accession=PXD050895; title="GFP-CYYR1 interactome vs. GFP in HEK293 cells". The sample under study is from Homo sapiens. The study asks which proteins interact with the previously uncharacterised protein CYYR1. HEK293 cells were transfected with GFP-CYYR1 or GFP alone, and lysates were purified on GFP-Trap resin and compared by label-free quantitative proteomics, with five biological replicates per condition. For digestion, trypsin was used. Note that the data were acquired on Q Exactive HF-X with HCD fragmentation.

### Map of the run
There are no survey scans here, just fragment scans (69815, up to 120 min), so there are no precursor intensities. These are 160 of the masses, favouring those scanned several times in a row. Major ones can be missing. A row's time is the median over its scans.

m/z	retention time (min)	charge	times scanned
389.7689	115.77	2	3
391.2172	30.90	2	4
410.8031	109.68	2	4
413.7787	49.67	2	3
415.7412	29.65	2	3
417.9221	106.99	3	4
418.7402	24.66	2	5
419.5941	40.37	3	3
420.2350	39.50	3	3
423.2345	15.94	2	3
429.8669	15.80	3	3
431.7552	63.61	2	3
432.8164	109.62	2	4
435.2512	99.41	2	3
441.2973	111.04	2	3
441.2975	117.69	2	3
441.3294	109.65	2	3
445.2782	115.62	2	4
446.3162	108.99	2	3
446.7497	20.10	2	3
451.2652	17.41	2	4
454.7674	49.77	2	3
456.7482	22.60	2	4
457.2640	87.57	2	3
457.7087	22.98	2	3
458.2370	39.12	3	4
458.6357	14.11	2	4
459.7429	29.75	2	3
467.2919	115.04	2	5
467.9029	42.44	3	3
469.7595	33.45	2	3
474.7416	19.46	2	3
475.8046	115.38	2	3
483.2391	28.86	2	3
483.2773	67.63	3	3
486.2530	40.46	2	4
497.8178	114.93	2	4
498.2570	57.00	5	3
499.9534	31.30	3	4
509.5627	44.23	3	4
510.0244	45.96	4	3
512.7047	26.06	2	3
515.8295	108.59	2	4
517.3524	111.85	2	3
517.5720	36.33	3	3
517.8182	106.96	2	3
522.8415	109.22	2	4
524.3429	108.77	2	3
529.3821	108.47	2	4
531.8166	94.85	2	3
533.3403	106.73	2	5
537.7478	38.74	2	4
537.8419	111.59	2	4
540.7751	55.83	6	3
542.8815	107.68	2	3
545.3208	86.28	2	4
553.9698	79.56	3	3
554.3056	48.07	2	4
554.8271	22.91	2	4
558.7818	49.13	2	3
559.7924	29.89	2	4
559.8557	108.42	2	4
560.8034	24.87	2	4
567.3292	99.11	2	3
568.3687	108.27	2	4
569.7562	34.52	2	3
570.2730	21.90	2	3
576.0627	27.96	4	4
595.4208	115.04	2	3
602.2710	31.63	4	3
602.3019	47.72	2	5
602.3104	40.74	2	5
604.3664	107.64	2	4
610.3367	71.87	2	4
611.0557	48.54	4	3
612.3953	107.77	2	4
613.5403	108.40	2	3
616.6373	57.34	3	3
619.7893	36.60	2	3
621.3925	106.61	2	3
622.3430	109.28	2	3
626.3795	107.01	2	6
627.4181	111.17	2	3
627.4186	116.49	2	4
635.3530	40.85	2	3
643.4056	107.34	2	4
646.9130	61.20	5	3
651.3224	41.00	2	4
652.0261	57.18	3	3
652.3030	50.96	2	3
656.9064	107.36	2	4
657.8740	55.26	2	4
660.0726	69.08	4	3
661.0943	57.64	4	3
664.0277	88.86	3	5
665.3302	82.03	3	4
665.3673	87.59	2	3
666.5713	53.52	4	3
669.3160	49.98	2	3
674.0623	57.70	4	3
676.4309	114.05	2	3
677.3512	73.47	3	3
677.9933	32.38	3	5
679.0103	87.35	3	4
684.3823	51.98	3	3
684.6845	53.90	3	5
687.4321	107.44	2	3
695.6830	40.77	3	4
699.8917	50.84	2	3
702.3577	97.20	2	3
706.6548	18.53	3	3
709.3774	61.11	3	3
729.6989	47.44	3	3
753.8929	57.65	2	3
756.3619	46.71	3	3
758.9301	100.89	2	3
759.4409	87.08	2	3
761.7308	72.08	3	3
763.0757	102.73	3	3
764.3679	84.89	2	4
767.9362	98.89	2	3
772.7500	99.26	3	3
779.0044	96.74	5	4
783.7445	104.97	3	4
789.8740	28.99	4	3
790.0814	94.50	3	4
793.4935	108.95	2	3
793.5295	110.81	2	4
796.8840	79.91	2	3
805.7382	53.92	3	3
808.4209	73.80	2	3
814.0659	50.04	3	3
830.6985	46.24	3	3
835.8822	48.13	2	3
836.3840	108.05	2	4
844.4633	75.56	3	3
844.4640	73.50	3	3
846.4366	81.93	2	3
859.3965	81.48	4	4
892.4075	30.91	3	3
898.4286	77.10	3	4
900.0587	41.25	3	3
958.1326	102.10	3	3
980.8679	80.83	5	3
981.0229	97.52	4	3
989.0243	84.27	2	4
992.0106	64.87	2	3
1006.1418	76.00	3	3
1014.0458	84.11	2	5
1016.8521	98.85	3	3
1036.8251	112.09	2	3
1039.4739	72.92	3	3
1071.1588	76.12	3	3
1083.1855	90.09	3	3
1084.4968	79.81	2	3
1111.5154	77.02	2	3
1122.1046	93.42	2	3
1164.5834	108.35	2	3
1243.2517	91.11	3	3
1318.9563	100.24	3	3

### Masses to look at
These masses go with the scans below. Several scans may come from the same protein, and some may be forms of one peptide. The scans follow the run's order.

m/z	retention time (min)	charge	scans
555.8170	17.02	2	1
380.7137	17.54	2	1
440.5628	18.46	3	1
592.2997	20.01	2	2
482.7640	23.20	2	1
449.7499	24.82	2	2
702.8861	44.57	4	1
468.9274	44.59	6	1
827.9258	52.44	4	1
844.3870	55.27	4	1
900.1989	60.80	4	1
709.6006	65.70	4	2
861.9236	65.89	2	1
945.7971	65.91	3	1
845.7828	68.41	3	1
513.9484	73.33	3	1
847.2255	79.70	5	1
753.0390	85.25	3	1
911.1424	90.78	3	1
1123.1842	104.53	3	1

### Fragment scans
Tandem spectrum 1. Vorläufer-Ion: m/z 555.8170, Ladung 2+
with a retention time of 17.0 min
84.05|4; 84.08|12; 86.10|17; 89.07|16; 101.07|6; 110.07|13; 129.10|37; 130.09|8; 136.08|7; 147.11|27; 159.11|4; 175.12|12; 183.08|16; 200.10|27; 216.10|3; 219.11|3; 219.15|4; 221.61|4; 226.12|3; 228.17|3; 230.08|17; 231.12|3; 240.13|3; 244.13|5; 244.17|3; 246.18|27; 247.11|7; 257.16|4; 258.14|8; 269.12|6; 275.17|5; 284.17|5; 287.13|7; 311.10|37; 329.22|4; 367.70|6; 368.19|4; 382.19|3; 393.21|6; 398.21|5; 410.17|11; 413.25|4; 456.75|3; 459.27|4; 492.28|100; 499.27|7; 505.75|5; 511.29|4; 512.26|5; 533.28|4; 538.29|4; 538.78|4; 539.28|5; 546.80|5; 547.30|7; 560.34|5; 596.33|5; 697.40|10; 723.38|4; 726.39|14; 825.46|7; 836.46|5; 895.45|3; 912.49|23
Assignment: LGDKHATLQK, probability 99%
Labelled peaks:
m/z 84.05: immonium Q-NH3
m/z 84.08: immonium K-NH3
m/z 86.10: immonium L/I
m/z 101.07: immonium Q
m/z 110.07: immonium H
m/z 129.10: y1-H2O
m/z 130.09: y1-NH3
m/z 147.11: y1
m/z 257.16: y2-H2O
m/z 258.14: a3
m/z 275.17: y2
m/z 413.25: y7^2+
m/z 499.27: y9^2+
m/z 533.28: b5-H2O
m/z 547.30: precursor-NH3^2+
m/z 560.34: y5
m/z 697.40: y6
m/z 723.38: b7
m/z 836.46: b8
Probably mixed in: AQSVSQINHK (2+, m/z 556.30): b2 200.10, y2 284.17, b3 287.13, y3 398.21, y4 511.29, y6 726.39, y7 825.46, y8 912.49

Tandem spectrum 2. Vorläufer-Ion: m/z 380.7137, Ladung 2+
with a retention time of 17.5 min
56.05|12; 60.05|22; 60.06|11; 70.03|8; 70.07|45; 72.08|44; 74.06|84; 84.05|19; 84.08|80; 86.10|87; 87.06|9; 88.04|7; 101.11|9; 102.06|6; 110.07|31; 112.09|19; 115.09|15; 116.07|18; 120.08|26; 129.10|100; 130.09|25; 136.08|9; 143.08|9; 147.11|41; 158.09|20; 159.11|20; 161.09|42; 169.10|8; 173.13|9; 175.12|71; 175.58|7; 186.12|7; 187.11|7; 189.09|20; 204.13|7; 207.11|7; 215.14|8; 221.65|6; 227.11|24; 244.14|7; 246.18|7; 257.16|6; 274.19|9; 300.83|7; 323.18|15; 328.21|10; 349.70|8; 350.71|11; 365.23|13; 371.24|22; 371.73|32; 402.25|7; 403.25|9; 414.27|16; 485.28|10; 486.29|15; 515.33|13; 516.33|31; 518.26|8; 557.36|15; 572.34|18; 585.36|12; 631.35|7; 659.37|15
Assignment: TSGTPAVK, probability 98%
Labelled peaks:
m/z 60.05: immonium S
m/z 70.07: immonium P
m/z 72.08: immonium V
m/z 74.06: a1
m/z 84.08: immonium K-NH3
m/z 101.11: immonium K
m/z 129.10: y1-H2O
m/z 130.09: y1-NH3
m/z 147.11: y1
m/z 161.09: a2
m/z 189.09: b2
m/z 246.18: y2
m/z 414.27: y4
m/z 572.34: y6
m/z 659.37: y7

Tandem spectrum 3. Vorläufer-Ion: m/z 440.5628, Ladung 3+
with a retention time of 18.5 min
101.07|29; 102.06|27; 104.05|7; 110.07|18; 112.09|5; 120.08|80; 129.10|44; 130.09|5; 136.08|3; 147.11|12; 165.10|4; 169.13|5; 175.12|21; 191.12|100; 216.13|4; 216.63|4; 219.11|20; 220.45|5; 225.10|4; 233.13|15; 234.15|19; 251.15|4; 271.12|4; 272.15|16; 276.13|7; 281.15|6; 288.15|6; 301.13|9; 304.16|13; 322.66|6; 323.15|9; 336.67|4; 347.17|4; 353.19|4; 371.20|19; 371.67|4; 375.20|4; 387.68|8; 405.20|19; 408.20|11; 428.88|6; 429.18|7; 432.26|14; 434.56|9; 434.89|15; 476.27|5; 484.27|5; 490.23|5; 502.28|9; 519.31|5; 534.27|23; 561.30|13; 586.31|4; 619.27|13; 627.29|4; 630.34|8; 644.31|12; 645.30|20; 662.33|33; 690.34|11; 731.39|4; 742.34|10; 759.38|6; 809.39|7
Assignment: MRLTQEEKER, probability 99%
Labelled peaks:
m/z 101.07: immonium Q
m/z 102.06: immonium E
m/z 104.05: immonium M
m/z 112.09: immonium R-NH3
m/z 175.12: y1
m/z 216.63: y3^2+
m/z 271.12: b2-NH3
m/z 272.15: y4-H2O^2+
m/z 281.15: y4^2+
m/z 288.15: b2
m/z 304.16: y2
m/z 336.67: y5-H2O^2+
m/z 432.26: y3
m/z 434.56: precursor-H2O^3+
m/z 434.89: precursor-NH3^3+
m/z 484.27: b4-H2O
m/z 502.28: b4
m/z 561.30: y4
m/z 586.31: y9-NH3^2+
m/z 630.34: b5
m/z 690.34: y5
m/z 731.39: a6
m/z 759.38: b6
Probably mixed in: AFQYHSK (2+, m/z 440.72): y1 147.11, b2 219.11, y2 234.15, b3 347.17, y3 371.20, y4 534.27, y5 662.33, y6 809.39

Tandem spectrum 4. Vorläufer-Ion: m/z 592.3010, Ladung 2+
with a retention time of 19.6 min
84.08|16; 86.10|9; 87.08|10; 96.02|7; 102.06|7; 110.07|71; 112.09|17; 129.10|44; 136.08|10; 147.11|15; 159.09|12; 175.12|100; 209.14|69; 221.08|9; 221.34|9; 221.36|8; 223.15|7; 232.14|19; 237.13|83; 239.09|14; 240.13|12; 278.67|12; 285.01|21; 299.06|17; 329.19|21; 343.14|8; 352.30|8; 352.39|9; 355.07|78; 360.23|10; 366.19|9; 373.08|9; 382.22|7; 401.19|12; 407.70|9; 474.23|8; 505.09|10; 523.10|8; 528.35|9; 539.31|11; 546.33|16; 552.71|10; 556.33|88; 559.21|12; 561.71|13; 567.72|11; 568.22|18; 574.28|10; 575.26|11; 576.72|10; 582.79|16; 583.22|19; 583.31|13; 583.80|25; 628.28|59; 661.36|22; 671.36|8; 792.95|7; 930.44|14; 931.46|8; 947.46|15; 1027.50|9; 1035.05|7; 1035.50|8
Assignment: HVFEDPQRR, probability 99%
Labelled peaks:
m/z 102.06: immonium E
m/z 110.07: immonium H
m/z 112.09: immonium R-NH3
m/z 175.12: y1
m/z 209.14: a2
m/z 237.13: b2
m/z 278.67: y4^2+
m/z 366.19: b3-H2O
m/z 382.22: internal PQR
m/z 474.23: y7^2+
m/z 539.31: y4-NH3
m/z 556.33: y4
m/z 628.28: b5
m/z 671.36: y5
m/z 930.44: y7-NH3

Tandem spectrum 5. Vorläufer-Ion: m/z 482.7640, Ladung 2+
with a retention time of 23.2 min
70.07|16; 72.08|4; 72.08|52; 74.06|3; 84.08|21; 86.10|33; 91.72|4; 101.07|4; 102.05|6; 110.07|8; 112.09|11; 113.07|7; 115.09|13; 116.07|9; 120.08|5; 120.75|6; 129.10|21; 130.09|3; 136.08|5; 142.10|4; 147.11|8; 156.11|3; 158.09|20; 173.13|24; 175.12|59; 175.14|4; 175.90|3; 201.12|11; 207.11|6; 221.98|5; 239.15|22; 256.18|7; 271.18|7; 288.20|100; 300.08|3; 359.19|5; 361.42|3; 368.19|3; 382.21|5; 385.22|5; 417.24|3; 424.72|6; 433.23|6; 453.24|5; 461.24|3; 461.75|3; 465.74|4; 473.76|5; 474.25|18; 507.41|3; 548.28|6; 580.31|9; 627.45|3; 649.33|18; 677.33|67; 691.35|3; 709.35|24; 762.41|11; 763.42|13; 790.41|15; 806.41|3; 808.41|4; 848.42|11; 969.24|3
Assignment: VREYELR, probability 99%
Labelled peaks:
m/z 72.08: immonium V
m/z 86.10: immonium L/I
m/z 102.05: immonium E
m/z 112.09: immonium R-NH3
m/z 136.08: immonium Y
m/z 158.09: y1-NH3
m/z 175.12: y1
m/z 239.15: b2-NH3
m/z 256.18: b2
m/z 271.18: y2-NH3
m/z 288.20: y2
m/z 368.19: b3-NH3
m/z 385.22: b3
m/z 417.24: y3
m/z 424.72: y6-NH3^2+
m/z 433.23: y6^2+
m/z 473.76: precursor-H2O^2+
m/z 474.25: precursor-NH3^2+
m/z 548.28: b4
m/z 580.31: y4
m/z 649.33: a5
m/z 677.33: b5
m/z 691.35: y5-H2O
m/z 709.35: y5
m/z 762.41: a6
m/z 790.41: b6
m/z 848.42: y6-NH3

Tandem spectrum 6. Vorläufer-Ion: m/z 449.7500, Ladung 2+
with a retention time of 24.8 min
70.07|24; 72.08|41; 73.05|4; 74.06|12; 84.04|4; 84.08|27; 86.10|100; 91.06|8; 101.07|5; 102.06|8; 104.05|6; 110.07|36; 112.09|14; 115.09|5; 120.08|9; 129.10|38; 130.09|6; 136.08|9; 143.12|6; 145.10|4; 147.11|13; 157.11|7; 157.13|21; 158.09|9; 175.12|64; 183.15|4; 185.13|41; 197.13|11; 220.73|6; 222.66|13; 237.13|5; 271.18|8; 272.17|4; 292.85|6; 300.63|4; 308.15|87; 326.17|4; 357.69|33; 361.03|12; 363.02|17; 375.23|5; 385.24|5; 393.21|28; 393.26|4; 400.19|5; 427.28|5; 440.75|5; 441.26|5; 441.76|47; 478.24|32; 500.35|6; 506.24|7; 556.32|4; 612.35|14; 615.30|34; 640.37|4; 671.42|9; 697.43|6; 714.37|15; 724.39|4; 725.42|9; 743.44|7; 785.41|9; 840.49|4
Assignment: IAVHCTVR, probability 99%
Labelled peaks:
m/z 72.08: immonium V
m/z 74.06: immonium T
m/z 86.10: immonium L/I
m/z 110.07: immonium H
m/z 112.09: immonium R-NH3
m/z 157.11: y1-H2O
m/z 157.13: a2
m/z 158.09: y1-NH3
m/z 175.12: y1
m/z 185.13: b2
m/z 237.13: internal VH
m/z 308.15: y5^2+
m/z 357.69: y6^2+
m/z 375.23: y3
m/z 393.21: y7^2+
m/z 440.75: precursor-H2O^2+
m/z 478.24: y4
m/z 615.30: y5
m/z 714.37: y6
m/z 785.41: y7
Probably mixed in: RNELVIR (2+, m/z 450.27): b3 400.19, y4 500.35, b5 612.35, y6 743.44

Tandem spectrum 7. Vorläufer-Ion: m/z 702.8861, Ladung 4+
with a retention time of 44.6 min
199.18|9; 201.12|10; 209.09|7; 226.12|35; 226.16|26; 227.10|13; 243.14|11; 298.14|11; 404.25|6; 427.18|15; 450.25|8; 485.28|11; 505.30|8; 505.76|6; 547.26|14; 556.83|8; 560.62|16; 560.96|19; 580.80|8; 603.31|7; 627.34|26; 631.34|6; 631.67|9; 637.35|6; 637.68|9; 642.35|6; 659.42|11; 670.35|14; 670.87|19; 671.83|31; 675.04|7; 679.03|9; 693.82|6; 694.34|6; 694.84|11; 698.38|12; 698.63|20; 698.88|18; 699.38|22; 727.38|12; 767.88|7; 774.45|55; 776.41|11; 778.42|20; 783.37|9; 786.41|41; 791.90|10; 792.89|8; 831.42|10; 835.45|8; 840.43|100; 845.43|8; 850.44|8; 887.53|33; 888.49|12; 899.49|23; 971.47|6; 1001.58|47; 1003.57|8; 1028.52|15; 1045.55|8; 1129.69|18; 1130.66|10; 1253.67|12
Assignment: LLRIYDLNKPEAEPKEISGHTSGIK, probability 99%
Labelled peaks:
m/z 199.18: a2
m/z 201.12: internal IS
m/z 209.09: internal PE-H2O
m/z 226.16: internal KP
m/z 227.10: internal PE
m/z 243.14: internal NK
m/z 298.14: internal PEA
m/z 404.25: y4
m/z 427.18: internal PEAE
m/z 450.25: y9^2+
m/z 505.30: y5
m/z 505.76: y10-H2O^2+
m/z 556.83: b9-NH3^2+
m/z 560.62: y16^3+
m/z 560.96: y16^3+ isotope
m/z 603.31: y17^3+
m/z 627.34: y12^2+
m/z 637.35: b16^3+
m/z 642.35: y6
m/z 659.42: b5
m/z 675.04: b17^3+
m/z 679.03: y19^3+
m/z 698.38: precursor-H2O^4+
m/z 698.63: precursor-NH3^4+
m/z 698.88: precursor-NH3^4+ isotope
m/z 699.38: y7
m/z 727.38: y14^2+
m/z 774.45: b6
m/z 778.42: b13^2+
m/z 786.41: y8
m/z 791.90: y15^2+
m/z 831.42: y16-H2O^2+
m/z 840.43: y16^2+
m/z 850.44: b23^3+
m/z 887.53: b7
m/z 899.49: y9
m/z 1001.58: b8
m/z 1028.52: y10
m/z 1253.67: y12

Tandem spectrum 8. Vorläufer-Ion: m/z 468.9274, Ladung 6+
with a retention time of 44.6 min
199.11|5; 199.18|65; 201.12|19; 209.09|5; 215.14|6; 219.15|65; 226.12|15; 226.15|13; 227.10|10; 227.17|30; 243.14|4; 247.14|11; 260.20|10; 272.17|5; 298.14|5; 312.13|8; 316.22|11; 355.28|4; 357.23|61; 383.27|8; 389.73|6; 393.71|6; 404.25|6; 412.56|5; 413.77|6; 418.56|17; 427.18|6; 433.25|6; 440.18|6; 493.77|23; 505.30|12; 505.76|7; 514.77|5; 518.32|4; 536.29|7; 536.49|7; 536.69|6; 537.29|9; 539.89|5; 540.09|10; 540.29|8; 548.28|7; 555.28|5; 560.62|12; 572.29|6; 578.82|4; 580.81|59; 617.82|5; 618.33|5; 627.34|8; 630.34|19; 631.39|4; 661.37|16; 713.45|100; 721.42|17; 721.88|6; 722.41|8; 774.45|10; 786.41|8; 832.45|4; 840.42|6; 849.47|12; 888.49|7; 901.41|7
The same neutral mass as scan 7, in a different charge state and at about the same time. The peaks in common include scan 7's b6, y4, y5, y8, y12^2+, y16^2+ and y16^3+.
Assignment: LLRIYDLNKPEAEPKEISGHTSGIK, probability 90%
Labelled peaks:
m/z 199.18: a2
m/z 227.17: b2
m/z 260.20: y2
m/z 298.14: internal PEA
m/z 355.28: a3
m/z 383.27: b3
m/z 393.71: y8^2+
m/z 404.25: y4
m/z 418.56: y12^3+
m/z 427.18: internal PEAE
m/z 505.30: y5
m/z 505.76: y10-H2O^2+
m/z 514.77: y10^2+
m/z 548.28: internal RIYD
m/z 560.62: y16^3+
m/z 578.82: y11^2+
m/z 627.34: y12^2+
m/z 774.45: b6
m/z 786.41: y8
m/z 840.42: y16^2+

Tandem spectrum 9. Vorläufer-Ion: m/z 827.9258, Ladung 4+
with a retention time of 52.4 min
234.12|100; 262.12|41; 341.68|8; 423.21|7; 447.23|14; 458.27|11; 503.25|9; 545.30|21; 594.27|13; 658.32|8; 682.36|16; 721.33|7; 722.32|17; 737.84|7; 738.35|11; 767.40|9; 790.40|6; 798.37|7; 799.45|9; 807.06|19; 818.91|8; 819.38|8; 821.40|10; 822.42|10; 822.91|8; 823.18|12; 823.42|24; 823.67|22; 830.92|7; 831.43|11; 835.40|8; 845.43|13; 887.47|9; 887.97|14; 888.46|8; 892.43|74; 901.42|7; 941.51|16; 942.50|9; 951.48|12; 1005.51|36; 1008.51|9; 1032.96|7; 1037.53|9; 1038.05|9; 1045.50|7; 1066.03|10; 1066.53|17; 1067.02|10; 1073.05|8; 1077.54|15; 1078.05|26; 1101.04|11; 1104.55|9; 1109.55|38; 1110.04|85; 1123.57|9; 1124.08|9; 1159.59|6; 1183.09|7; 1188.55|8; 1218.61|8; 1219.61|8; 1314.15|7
Assignment: KLNTTTMSNATANSSIRPIFGGTVYHSPVSR isolated at M+1, probability 30%; else KLNTTTMSN[+0.9840]ATANSSIRPIFGGTVYHSPVSR, probability 5%
Labelled peaks for the leading candidate:
m/z 341.68: y6^2+
m/z 423.21: y7^2+
m/z 458.27: y4
m/z 545.30: y5
m/z 682.36: y6
m/z 790.40: b7
m/z 823.18: precursor-H2O^4+
m/z 823.42: precursor-NH3^4+
m/z 823.67: precursor-NH3^4+ isotope
m/z 845.43: y7
m/z 1037.53: y19^2+
m/z 1045.50: b10-NH3
m/z 1066.53: b20-NH3^2+
m/z 1073.05: y20^2+
m/z 1123.57: y21^2+
m/z 1159.59: y11

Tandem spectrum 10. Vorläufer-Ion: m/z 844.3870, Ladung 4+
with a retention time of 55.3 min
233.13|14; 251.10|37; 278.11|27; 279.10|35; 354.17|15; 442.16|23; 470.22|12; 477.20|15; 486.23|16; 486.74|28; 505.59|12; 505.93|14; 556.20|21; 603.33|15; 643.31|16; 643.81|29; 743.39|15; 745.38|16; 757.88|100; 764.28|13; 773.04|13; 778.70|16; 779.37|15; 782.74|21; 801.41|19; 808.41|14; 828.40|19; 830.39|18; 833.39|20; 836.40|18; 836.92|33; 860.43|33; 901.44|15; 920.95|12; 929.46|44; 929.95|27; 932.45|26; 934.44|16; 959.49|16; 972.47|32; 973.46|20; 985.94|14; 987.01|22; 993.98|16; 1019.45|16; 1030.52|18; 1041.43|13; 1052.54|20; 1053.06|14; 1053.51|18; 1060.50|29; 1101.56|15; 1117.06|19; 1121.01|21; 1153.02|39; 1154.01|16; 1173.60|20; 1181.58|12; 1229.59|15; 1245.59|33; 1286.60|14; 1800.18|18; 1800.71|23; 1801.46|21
Assignment: DYYNPQPYPSYEGGAGTPSGTAAAVAADKYHR, probability 90%
Labelled peaks:
m/z 251.10: a2
m/z 279.10: b2
m/z 442.16: b3
m/z 477.20: internal PSYE
m/z 486.23: internal PQPY
m/z 505.59: y15^3+
m/z 556.20: b4
m/z 603.33: y4
m/z 757.88: y15^2+
m/z 764.28: b6-NH3
m/z 778.70: y24^3+
m/z 808.41: y16^2+
m/z 828.40: y17-NH3^2+
m/z 836.92: y17^2+
m/z 860.43: y7
m/z 920.95: y20-NH3^2+
m/z 929.46: y20^2+
m/z 959.49: y8
m/z 993.98: y21^2+
m/z 1030.52: y9
m/z 1041.43: b8
m/z 1101.56: y10

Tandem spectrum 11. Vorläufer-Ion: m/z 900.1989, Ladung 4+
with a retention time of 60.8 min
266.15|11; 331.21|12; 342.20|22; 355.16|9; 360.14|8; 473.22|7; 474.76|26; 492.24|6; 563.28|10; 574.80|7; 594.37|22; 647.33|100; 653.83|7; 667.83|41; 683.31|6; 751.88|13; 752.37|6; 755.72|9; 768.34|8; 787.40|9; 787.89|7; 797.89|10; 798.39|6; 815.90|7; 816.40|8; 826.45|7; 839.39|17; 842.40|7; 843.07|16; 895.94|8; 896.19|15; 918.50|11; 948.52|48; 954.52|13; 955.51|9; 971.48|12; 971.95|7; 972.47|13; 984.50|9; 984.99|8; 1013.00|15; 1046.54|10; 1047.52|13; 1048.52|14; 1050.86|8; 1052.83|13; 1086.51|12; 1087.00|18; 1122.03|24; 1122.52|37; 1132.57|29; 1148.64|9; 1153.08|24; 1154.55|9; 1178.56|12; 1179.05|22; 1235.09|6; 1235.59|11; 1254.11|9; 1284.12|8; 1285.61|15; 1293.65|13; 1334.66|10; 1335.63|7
Assignment: RLEWLQQHGGEPAAGPYLSVDPAPPAEERDVGR, probability 90%
Labelled peaks:
m/z 266.15: internal PAP
m/z 331.21: y3
m/z 355.16: internal GEPA
m/z 563.28: y10^2+
m/z 574.80: b9^2+
m/z 647.33: y12^2+
m/z 667.83: b11^2+
m/z 751.88: b13^2+
m/z 787.40: b14^2+
m/z 797.89: y15^2+
m/z 798.39: y23^3+
m/z 815.90: b15^2+
m/z 816.40: b15^2+ isotope
m/z 826.45: b6
m/z 895.94: precursor-NH3^4+
m/z 896.19: precursor-NH3^4+ isotope
m/z 954.52: b7
m/z 984.50: y18^2+
m/z 1013.00: y19^2+
m/z 1048.52: y20^2+
m/z 1132.57: y22^2+
m/z 1153.08: b21^2+
m/z 1254.11: y25^2+
m/z 1293.65: y12
m/z 1334.66: b11

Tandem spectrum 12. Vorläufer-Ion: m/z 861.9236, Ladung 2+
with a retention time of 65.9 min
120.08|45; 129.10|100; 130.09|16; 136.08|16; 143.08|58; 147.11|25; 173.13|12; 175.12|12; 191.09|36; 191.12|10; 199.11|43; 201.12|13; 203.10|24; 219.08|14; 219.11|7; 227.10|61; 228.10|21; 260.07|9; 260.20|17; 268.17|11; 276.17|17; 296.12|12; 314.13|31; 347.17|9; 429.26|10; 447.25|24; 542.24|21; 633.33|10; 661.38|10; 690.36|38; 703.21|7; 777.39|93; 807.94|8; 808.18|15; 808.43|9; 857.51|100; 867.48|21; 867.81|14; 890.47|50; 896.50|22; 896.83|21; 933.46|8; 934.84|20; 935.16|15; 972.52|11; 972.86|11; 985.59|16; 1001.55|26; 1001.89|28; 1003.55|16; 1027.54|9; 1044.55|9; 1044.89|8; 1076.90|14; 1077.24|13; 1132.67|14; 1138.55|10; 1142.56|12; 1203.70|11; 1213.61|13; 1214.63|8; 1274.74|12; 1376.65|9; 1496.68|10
Assignment: AFQYADGLEQLRGAPS, probability 90%
Labelled peaks:
m/z 120.08: immonium F
m/z 136.08: immonium Y
m/z 191.12: a2
m/z 203.10: y2
m/z 219.11: b2
m/z 347.17: b3
m/z 1027.54: y10
m/z 1142.56: y11
m/z 1213.61: y12

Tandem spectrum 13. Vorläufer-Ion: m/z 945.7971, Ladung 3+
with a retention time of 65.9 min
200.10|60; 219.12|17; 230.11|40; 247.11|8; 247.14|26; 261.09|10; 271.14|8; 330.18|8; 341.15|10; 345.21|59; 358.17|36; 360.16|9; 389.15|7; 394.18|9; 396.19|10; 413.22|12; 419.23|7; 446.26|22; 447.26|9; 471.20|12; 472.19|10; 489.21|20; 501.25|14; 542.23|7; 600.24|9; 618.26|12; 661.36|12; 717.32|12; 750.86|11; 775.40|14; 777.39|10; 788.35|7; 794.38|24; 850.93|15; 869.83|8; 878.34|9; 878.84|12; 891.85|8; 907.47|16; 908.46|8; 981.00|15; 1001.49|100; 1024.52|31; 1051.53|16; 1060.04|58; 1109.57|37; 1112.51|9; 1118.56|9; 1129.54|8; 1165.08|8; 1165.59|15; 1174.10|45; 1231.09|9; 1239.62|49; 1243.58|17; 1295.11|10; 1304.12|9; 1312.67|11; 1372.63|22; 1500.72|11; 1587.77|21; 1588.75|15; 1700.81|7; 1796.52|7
Assignment: SAAQMEVASFLLSKENQPENSQTPTK, probability 99%
Labelled peaks:
m/z 200.10: internal AQ
m/z 230.11: b3
m/z 261.09: internal ME
m/z 271.14: internal AAQ
m/z 330.18: a4
m/z 341.15: b4-NH3
m/z 345.21: y3
m/z 358.17: b4
m/z 360.16: internal MEV
m/z 389.15: internal QME
m/z 446.26: y4
m/z 471.20: b5-H2O
m/z 472.19: b5-NH3
m/z 489.21: b5
m/z 501.25: y9^2+
m/z 600.24: b6-H2O
m/z 618.26: b6
m/z 661.36: y6
m/z 717.32: b7
m/z 750.86: y13^2+
m/z 775.40: y7
m/z 788.35: b8
m/z 794.38: y14^2+
m/z 850.93: y15^2+
m/z 907.47: y16^2+
m/z 981.00: y17^2+
m/z 1001.49: y9
m/z 1024.52: y18^2+
m/z 1051.53: y19-NH3^2+
m/z 1060.04: y19^2+
m/z 1109.57: y20^2+
m/z 1112.51: y10-NH3
m/z 1129.54: y10
m/z 1165.08: y21-H2O^2+
m/z 1165.59: y21-NH3^2+
m/z 1174.10: y21^2+
m/z 1231.09: y22-NH3^2+
m/z 1239.62: y22^2+
m/z 1243.58: y11
m/z 1295.11: y23-NH3^2+
m/z 1372.63: y12
m/z 1500.72: y13
m/z 1587.77: y14

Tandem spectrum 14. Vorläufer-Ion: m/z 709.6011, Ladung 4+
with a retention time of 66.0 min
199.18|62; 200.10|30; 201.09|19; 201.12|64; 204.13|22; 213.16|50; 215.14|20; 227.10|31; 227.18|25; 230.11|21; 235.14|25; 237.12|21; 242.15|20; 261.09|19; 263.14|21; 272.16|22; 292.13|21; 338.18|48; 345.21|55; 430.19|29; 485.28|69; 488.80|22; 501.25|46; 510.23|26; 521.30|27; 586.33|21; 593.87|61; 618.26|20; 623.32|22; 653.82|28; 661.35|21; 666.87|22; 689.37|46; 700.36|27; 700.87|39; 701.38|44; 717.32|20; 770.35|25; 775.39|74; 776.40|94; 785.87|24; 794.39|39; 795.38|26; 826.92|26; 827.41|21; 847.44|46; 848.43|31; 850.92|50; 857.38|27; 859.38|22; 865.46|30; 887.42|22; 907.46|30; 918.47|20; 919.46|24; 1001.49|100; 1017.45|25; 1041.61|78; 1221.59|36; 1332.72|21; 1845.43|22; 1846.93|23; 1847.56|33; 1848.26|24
Same neutral mass as scan 13, in a different charge state and at about the same time. Recurring here: scan 13's y3, y6, y7, y9, y9^2+, y14^2+, y15^2+ and y16^2+.
Assignment: SAAQMEVASFLLSKENQPENSQTPTK, probability 90%
Labelled peaks:
m/z 230.11: b3
m/z 345.21: y3
m/z 501.25: y9^2+
m/z 618.26: b6
m/z 661.35: y6
m/z 717.32: b7
m/z 770.35: b8-H2O
m/z 775.39: y7
m/z 785.87: y14-NH3^2+
m/z 794.39: y14^2+
m/z 850.92: y15^2+
m/z 857.38: b9-H2O
m/z 887.42: y8-NH3
m/z 907.46: y16^2+
m/z 1001.49: y9

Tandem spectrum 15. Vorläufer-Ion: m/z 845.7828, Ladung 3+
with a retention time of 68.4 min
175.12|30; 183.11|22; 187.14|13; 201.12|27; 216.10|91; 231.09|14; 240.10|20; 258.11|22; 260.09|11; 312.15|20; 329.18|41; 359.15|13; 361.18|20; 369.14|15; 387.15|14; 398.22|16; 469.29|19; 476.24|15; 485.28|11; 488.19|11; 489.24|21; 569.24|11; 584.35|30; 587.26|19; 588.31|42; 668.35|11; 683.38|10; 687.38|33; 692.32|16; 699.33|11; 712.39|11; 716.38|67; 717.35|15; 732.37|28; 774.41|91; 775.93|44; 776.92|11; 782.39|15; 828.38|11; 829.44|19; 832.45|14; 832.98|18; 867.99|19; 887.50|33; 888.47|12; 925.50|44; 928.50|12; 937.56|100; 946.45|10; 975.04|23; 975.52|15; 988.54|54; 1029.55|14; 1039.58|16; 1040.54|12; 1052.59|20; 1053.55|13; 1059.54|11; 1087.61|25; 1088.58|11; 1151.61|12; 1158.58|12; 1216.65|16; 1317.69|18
Assignment: VTEQEVDAIGQTLVDPKQPLQAR, probability 99%
Labelled peaks:
m/z 175.12: y1
m/z 183.11: b2-H2O
m/z 201.12: b2
m/z 312.15: b3-H2O
m/z 359.15: internal TEQ
m/z 469.29: y8^2+
m/z 584.35: y5
m/z 587.26: b5
m/z 683.38: y12^2+
m/z 775.93: y14^2+
m/z 867.99: y16^2+
m/z 925.50: y17^2+
m/z 937.56: y8
m/z 975.04: y18^2+
m/z 1039.58: y19^2+
m/z 1052.59: y9

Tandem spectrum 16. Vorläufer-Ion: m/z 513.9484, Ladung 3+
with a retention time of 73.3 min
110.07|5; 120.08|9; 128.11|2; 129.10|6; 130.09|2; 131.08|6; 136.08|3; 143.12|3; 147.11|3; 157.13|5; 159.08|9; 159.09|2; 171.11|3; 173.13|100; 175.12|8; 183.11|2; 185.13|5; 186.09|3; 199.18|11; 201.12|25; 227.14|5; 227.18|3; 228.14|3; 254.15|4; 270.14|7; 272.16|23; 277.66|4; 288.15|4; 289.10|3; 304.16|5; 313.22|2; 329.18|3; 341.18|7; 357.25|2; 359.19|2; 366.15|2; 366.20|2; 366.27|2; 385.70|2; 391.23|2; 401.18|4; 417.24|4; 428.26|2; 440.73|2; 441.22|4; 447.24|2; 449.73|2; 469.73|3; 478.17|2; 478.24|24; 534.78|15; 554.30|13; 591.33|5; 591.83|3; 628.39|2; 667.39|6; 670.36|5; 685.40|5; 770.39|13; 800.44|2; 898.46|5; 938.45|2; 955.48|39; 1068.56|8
Assignment: SLSALIGQCIHIER, probability 99%
Labelled peaks:
m/z 110.07: immonium H
m/z 131.08: internal SA-CO
m/z 143.12: internal IG-CO
m/z 157.13: internal AL-CO
m/z 159.08: internal SA
m/z 171.11: internal IG
m/z 173.13: a2
m/z 175.12: y1
m/z 183.11: b2-H2O
m/z 185.13: internal AL
m/z 186.09: internal GQ
m/z 199.18: internal LI-CO
m/z 201.12: b2
m/z 227.18: internal LI
m/z 254.15: internal LSA-H2O
m/z 270.14: b3-H2O
m/z 272.16: internal LSA
m/z 277.66: y4^2+
m/z 288.15: b3
m/z 289.10: internal GQC
m/z 304.16: y2
m/z 341.18: b4-H2O
m/z 359.19: b4
m/z 385.70: y6^2+
m/z 417.24: y3
m/z 440.73: y7-H2O^2+
m/z 441.22: y7-NH3^2+
m/z 449.73: y7^2+
m/z 469.73: y8-NH3^2+
m/z 478.24: y8^2+
m/z 534.78: y9^2+
m/z 554.30: y4
m/z 591.33: y10^2+
m/z 667.39: y5
m/z 670.36: y12^2+
m/z 770.39: y6
m/z 898.46: y7
m/z 938.45: y8-NH3
m/z 955.48: y8
m/z 1068.56: y9

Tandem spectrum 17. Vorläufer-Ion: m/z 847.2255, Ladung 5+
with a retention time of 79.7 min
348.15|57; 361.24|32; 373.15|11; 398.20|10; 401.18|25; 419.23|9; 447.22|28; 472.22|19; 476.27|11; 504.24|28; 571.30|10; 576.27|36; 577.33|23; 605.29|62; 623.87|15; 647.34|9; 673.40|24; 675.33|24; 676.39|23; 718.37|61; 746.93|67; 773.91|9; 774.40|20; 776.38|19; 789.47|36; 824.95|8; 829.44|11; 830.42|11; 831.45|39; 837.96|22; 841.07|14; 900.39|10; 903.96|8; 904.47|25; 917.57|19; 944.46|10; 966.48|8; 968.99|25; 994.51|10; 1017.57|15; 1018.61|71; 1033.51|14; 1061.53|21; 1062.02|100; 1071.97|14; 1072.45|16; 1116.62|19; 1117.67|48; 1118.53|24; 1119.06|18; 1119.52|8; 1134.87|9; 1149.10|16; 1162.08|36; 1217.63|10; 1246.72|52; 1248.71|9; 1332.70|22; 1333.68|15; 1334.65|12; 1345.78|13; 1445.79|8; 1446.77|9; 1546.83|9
Assignment: VWDAVSGDELMTLAHKHIVKTVDFTQDSNYLLTGGQDK, probability 60%
Labelled peaks:
m/z 401.18: b3
m/z 447.22: y4
m/z 472.22: b4
m/z 504.24: y5
m/z 605.29: y6
m/z 718.37: y7
m/z 831.45: y8
m/z 994.51: y9

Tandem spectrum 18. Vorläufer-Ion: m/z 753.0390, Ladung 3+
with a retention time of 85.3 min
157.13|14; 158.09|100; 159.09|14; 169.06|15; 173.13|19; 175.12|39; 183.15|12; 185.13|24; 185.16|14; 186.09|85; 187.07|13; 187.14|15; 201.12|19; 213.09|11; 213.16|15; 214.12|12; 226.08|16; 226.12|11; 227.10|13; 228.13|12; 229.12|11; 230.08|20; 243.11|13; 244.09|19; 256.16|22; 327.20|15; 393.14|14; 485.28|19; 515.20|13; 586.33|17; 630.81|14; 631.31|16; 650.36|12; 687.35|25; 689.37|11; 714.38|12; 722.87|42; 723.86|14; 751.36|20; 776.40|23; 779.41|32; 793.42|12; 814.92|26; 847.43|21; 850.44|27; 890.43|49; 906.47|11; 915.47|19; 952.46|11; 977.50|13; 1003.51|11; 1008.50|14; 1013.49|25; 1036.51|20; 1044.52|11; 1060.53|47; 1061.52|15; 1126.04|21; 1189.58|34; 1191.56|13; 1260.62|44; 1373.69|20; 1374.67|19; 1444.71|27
Assignment: NAGGEEAALALAEGLHCGSALFR, probability 99%
Labelled peaks:
m/z 157.13: internal AL-CO
m/z 158.09: a2
m/z 169.06: b2-NH3
m/z 175.12: y1
m/z 185.13: internal AL
m/z 186.09: b2
m/z 187.07: internal GE
m/z 226.08: b3-NH3
m/z 243.11: b3
m/z 244.09: internal GGE
m/z 256.16: internal AAL
m/z 327.20: internal AALA
m/z 630.81: y12^2+
m/z 631.31: y12^2+ isotope
m/z 650.36: y6
m/z 687.35: y13^2+
m/z 722.87: y14^2+
m/z 779.41: y15^2+
m/z 814.92: y16^2+
m/z 850.44: y17^2+
m/z 890.43: y8
m/z 906.47: y18-NH3^2+
m/z 1003.51: y9
m/z 1036.51: y21^2+
m/z 1060.53: y10
m/z 1189.58: y11
m/z 1260.62: y12
m/z 1373.69: y13
m/z 1444.71: y14

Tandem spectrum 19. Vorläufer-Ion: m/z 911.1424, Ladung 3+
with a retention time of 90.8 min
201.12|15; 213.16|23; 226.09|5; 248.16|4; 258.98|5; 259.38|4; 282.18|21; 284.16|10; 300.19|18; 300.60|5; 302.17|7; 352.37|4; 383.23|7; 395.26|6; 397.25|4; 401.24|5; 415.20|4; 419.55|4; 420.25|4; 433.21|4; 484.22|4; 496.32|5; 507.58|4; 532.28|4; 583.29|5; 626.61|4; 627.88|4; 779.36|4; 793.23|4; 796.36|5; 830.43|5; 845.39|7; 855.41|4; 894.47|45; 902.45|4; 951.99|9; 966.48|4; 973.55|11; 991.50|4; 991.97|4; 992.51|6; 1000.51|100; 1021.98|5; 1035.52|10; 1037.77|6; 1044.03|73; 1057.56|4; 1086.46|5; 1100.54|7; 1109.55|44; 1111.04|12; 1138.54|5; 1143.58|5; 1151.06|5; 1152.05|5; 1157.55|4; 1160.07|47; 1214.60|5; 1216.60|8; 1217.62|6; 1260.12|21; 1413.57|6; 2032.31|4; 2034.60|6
Assignment: VLSLTMSPDGATVASAAADETLRLWR, probability 90%
Labelled peaks:
m/z 201.12: internal LS
m/z 213.16: b2
m/z 282.18: b3-H2O
m/z 284.16: internal SLT-H2O
m/z 300.19: b3
m/z 302.17: internal SLT
m/z 395.26: b4-H2O
m/z 433.21: internal SLTM
m/z 496.32: b5-H2O
m/z 830.43: y15^2+
m/z 894.47: y17^2+
m/z 951.99: y18^2+
m/z 973.55: y7
m/z 991.50: y19-H2O^2+
m/z 1000.51: y19^2+
m/z 1035.52: y20-NH3^2+
m/z 1044.03: y20^2+
m/z 1100.54: y21-H2O^2+
m/z 1109.55: y21^2+
m/z 1151.06: y22-H2O^2+
m/z 1160.07: y22^2+
m/z 1216.60: y23^2+
m/z 1260.12: y24^2+

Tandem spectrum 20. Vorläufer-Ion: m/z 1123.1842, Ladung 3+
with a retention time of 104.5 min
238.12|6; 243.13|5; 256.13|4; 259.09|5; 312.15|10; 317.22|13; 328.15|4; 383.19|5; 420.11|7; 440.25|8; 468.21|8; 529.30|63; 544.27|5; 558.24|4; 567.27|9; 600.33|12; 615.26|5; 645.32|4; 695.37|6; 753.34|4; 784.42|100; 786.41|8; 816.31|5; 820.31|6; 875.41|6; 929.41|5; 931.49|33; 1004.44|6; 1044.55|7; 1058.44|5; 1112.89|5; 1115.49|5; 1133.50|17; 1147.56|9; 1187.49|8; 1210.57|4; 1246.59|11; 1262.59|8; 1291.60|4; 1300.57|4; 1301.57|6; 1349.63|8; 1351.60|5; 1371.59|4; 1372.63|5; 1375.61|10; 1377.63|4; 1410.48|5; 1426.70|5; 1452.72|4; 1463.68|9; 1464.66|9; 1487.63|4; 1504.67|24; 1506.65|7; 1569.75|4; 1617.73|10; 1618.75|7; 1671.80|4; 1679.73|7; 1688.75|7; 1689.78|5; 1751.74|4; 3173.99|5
Assignment: IGFPETTEEELEEIASENSDCIFPSAPDVKA, probability 99%
Labelled peaks:
m/z 238.12: internal PSA-H2O
m/z 243.13: internal EL
m/z 256.13: internal PSA
m/z 259.09: internal EE
m/z 312.15: internal PDV
m/z 317.22: y3
m/z 328.15: internal PET
m/z 383.19: internal APDV
m/z 440.25: internal PDVK
m/z 468.21: internal PSAPD
m/z 529.30: y5
m/z 544.27: b5
m/z 558.24: internal PETTE
m/z 567.27: internal PSAPDV
m/z 600.33: y6
m/z 645.32: b6
m/z 784.42: y8
m/z 875.41: b8
m/z 931.49: y9
m/z 1004.44: b9
m/z 1044.55: y10
m/z 1115.49: b10-H2O
m/z 1133.50: b10
m/z 1147.56: y11
m/z 1246.59: b11
m/z 1262.59: y12
m/z 1349.63: y13
m/z 1375.61: b12
m/z 1463.68: y14
m/z 1504.67: b13
m/z 1617.73: b14
m/z 1618.75: y30-H2O^2+
m/z 1679.73: y16
m/z 1688.75: b15

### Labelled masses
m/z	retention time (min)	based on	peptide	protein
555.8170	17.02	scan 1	LGDKHATLQK	TRIM28
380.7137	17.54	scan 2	TSGTPAVK	SH3PXD2A
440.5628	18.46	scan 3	MRLTQEEKER	PEG10
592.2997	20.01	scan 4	HVFEDPQRR	PEG10
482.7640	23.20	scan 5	VREYELR	RPL11
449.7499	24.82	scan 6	IAVHCTVR	RPL11
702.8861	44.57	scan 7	LLRIYDLNKPEAEPKEISGHTSGIK	STRAP
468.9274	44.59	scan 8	LLRIYDLNKPEAEPKEISGHTSGIK	STRAP
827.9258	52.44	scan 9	KLNTTTMSNATANSSIRPIFGGTVYHSPVSR isolated at M+1 (only a guess)	PRC1, if the peptide is right
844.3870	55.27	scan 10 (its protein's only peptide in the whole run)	DYYNPQPYPSYEGGAGTPSGTAAAVAADKYHR	RAI1 (rests on one peptide)
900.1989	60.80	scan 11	RLEWLQQHGGEPAAGPYLSVDPAPPAEERDVGR	DOHH
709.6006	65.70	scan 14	SAAQMEVASFLLSKENQPENSQTPTK	CDC20
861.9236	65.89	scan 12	AFQYADGLEQLRGAPS	DOHH
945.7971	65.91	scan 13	SAAQMEVASFLLSKENQPENSQTPTK	CDC20
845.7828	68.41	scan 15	VTEQEVDAIGQTLVDPKQPLQAR	DOHH
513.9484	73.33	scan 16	SLSALIGQCIHIER	PEG10
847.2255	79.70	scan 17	VWDAVSGDELMTLAHKHIVKTVDFTQDSNYLLTGGQDK (uncertain)	STRAP, if the peptide is right
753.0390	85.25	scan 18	NAGGEEAALALAEGLHCGSALFR	DOHH
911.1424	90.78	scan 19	VLSLTMSPDGATVASAAADETLRLWR	CDC20
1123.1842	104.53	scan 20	IGFPETTEEELEEIASENSDCIFPSAPDVKA	STRAP

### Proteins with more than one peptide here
- Scans 3, 4 and 16: 3 peptides of Retrotransposon-derived protein PEG10 (PEG10, Q86TG7). These scans cover residues 156-164, 226-239 and 279-288 of its 708 residues.
- Scans 5 and 6: 2 peptides of Large ribosomal subunit protein uL5 (RPL11, P62913). These scans cover residues 68-75 and 89-95 of its 178 residues.
- Scans 7, 8 and 20: 2 peptides of Serine-threonine kinase receptor-associated protein (STRAP, Q9Y3F4). These scans cover residues 123-147 and 320-350 of its 350 residues. Scan 17 may belong here too.
- Scans 11, 12, 15 and 18: 4 peptides of Deoxyhypusine hydroxylase (DOHH, Q9BU89). These scans cover residues 2-24, 128-160, 184-206 and 287-302 of its 302 residues.
- Scans 13, 14 and 19: 2 peptides of Cell division cycle protein 20 homolog (CDC20, Q12834). These scans cover residues 84-109 and 446-471 of its 499 residues.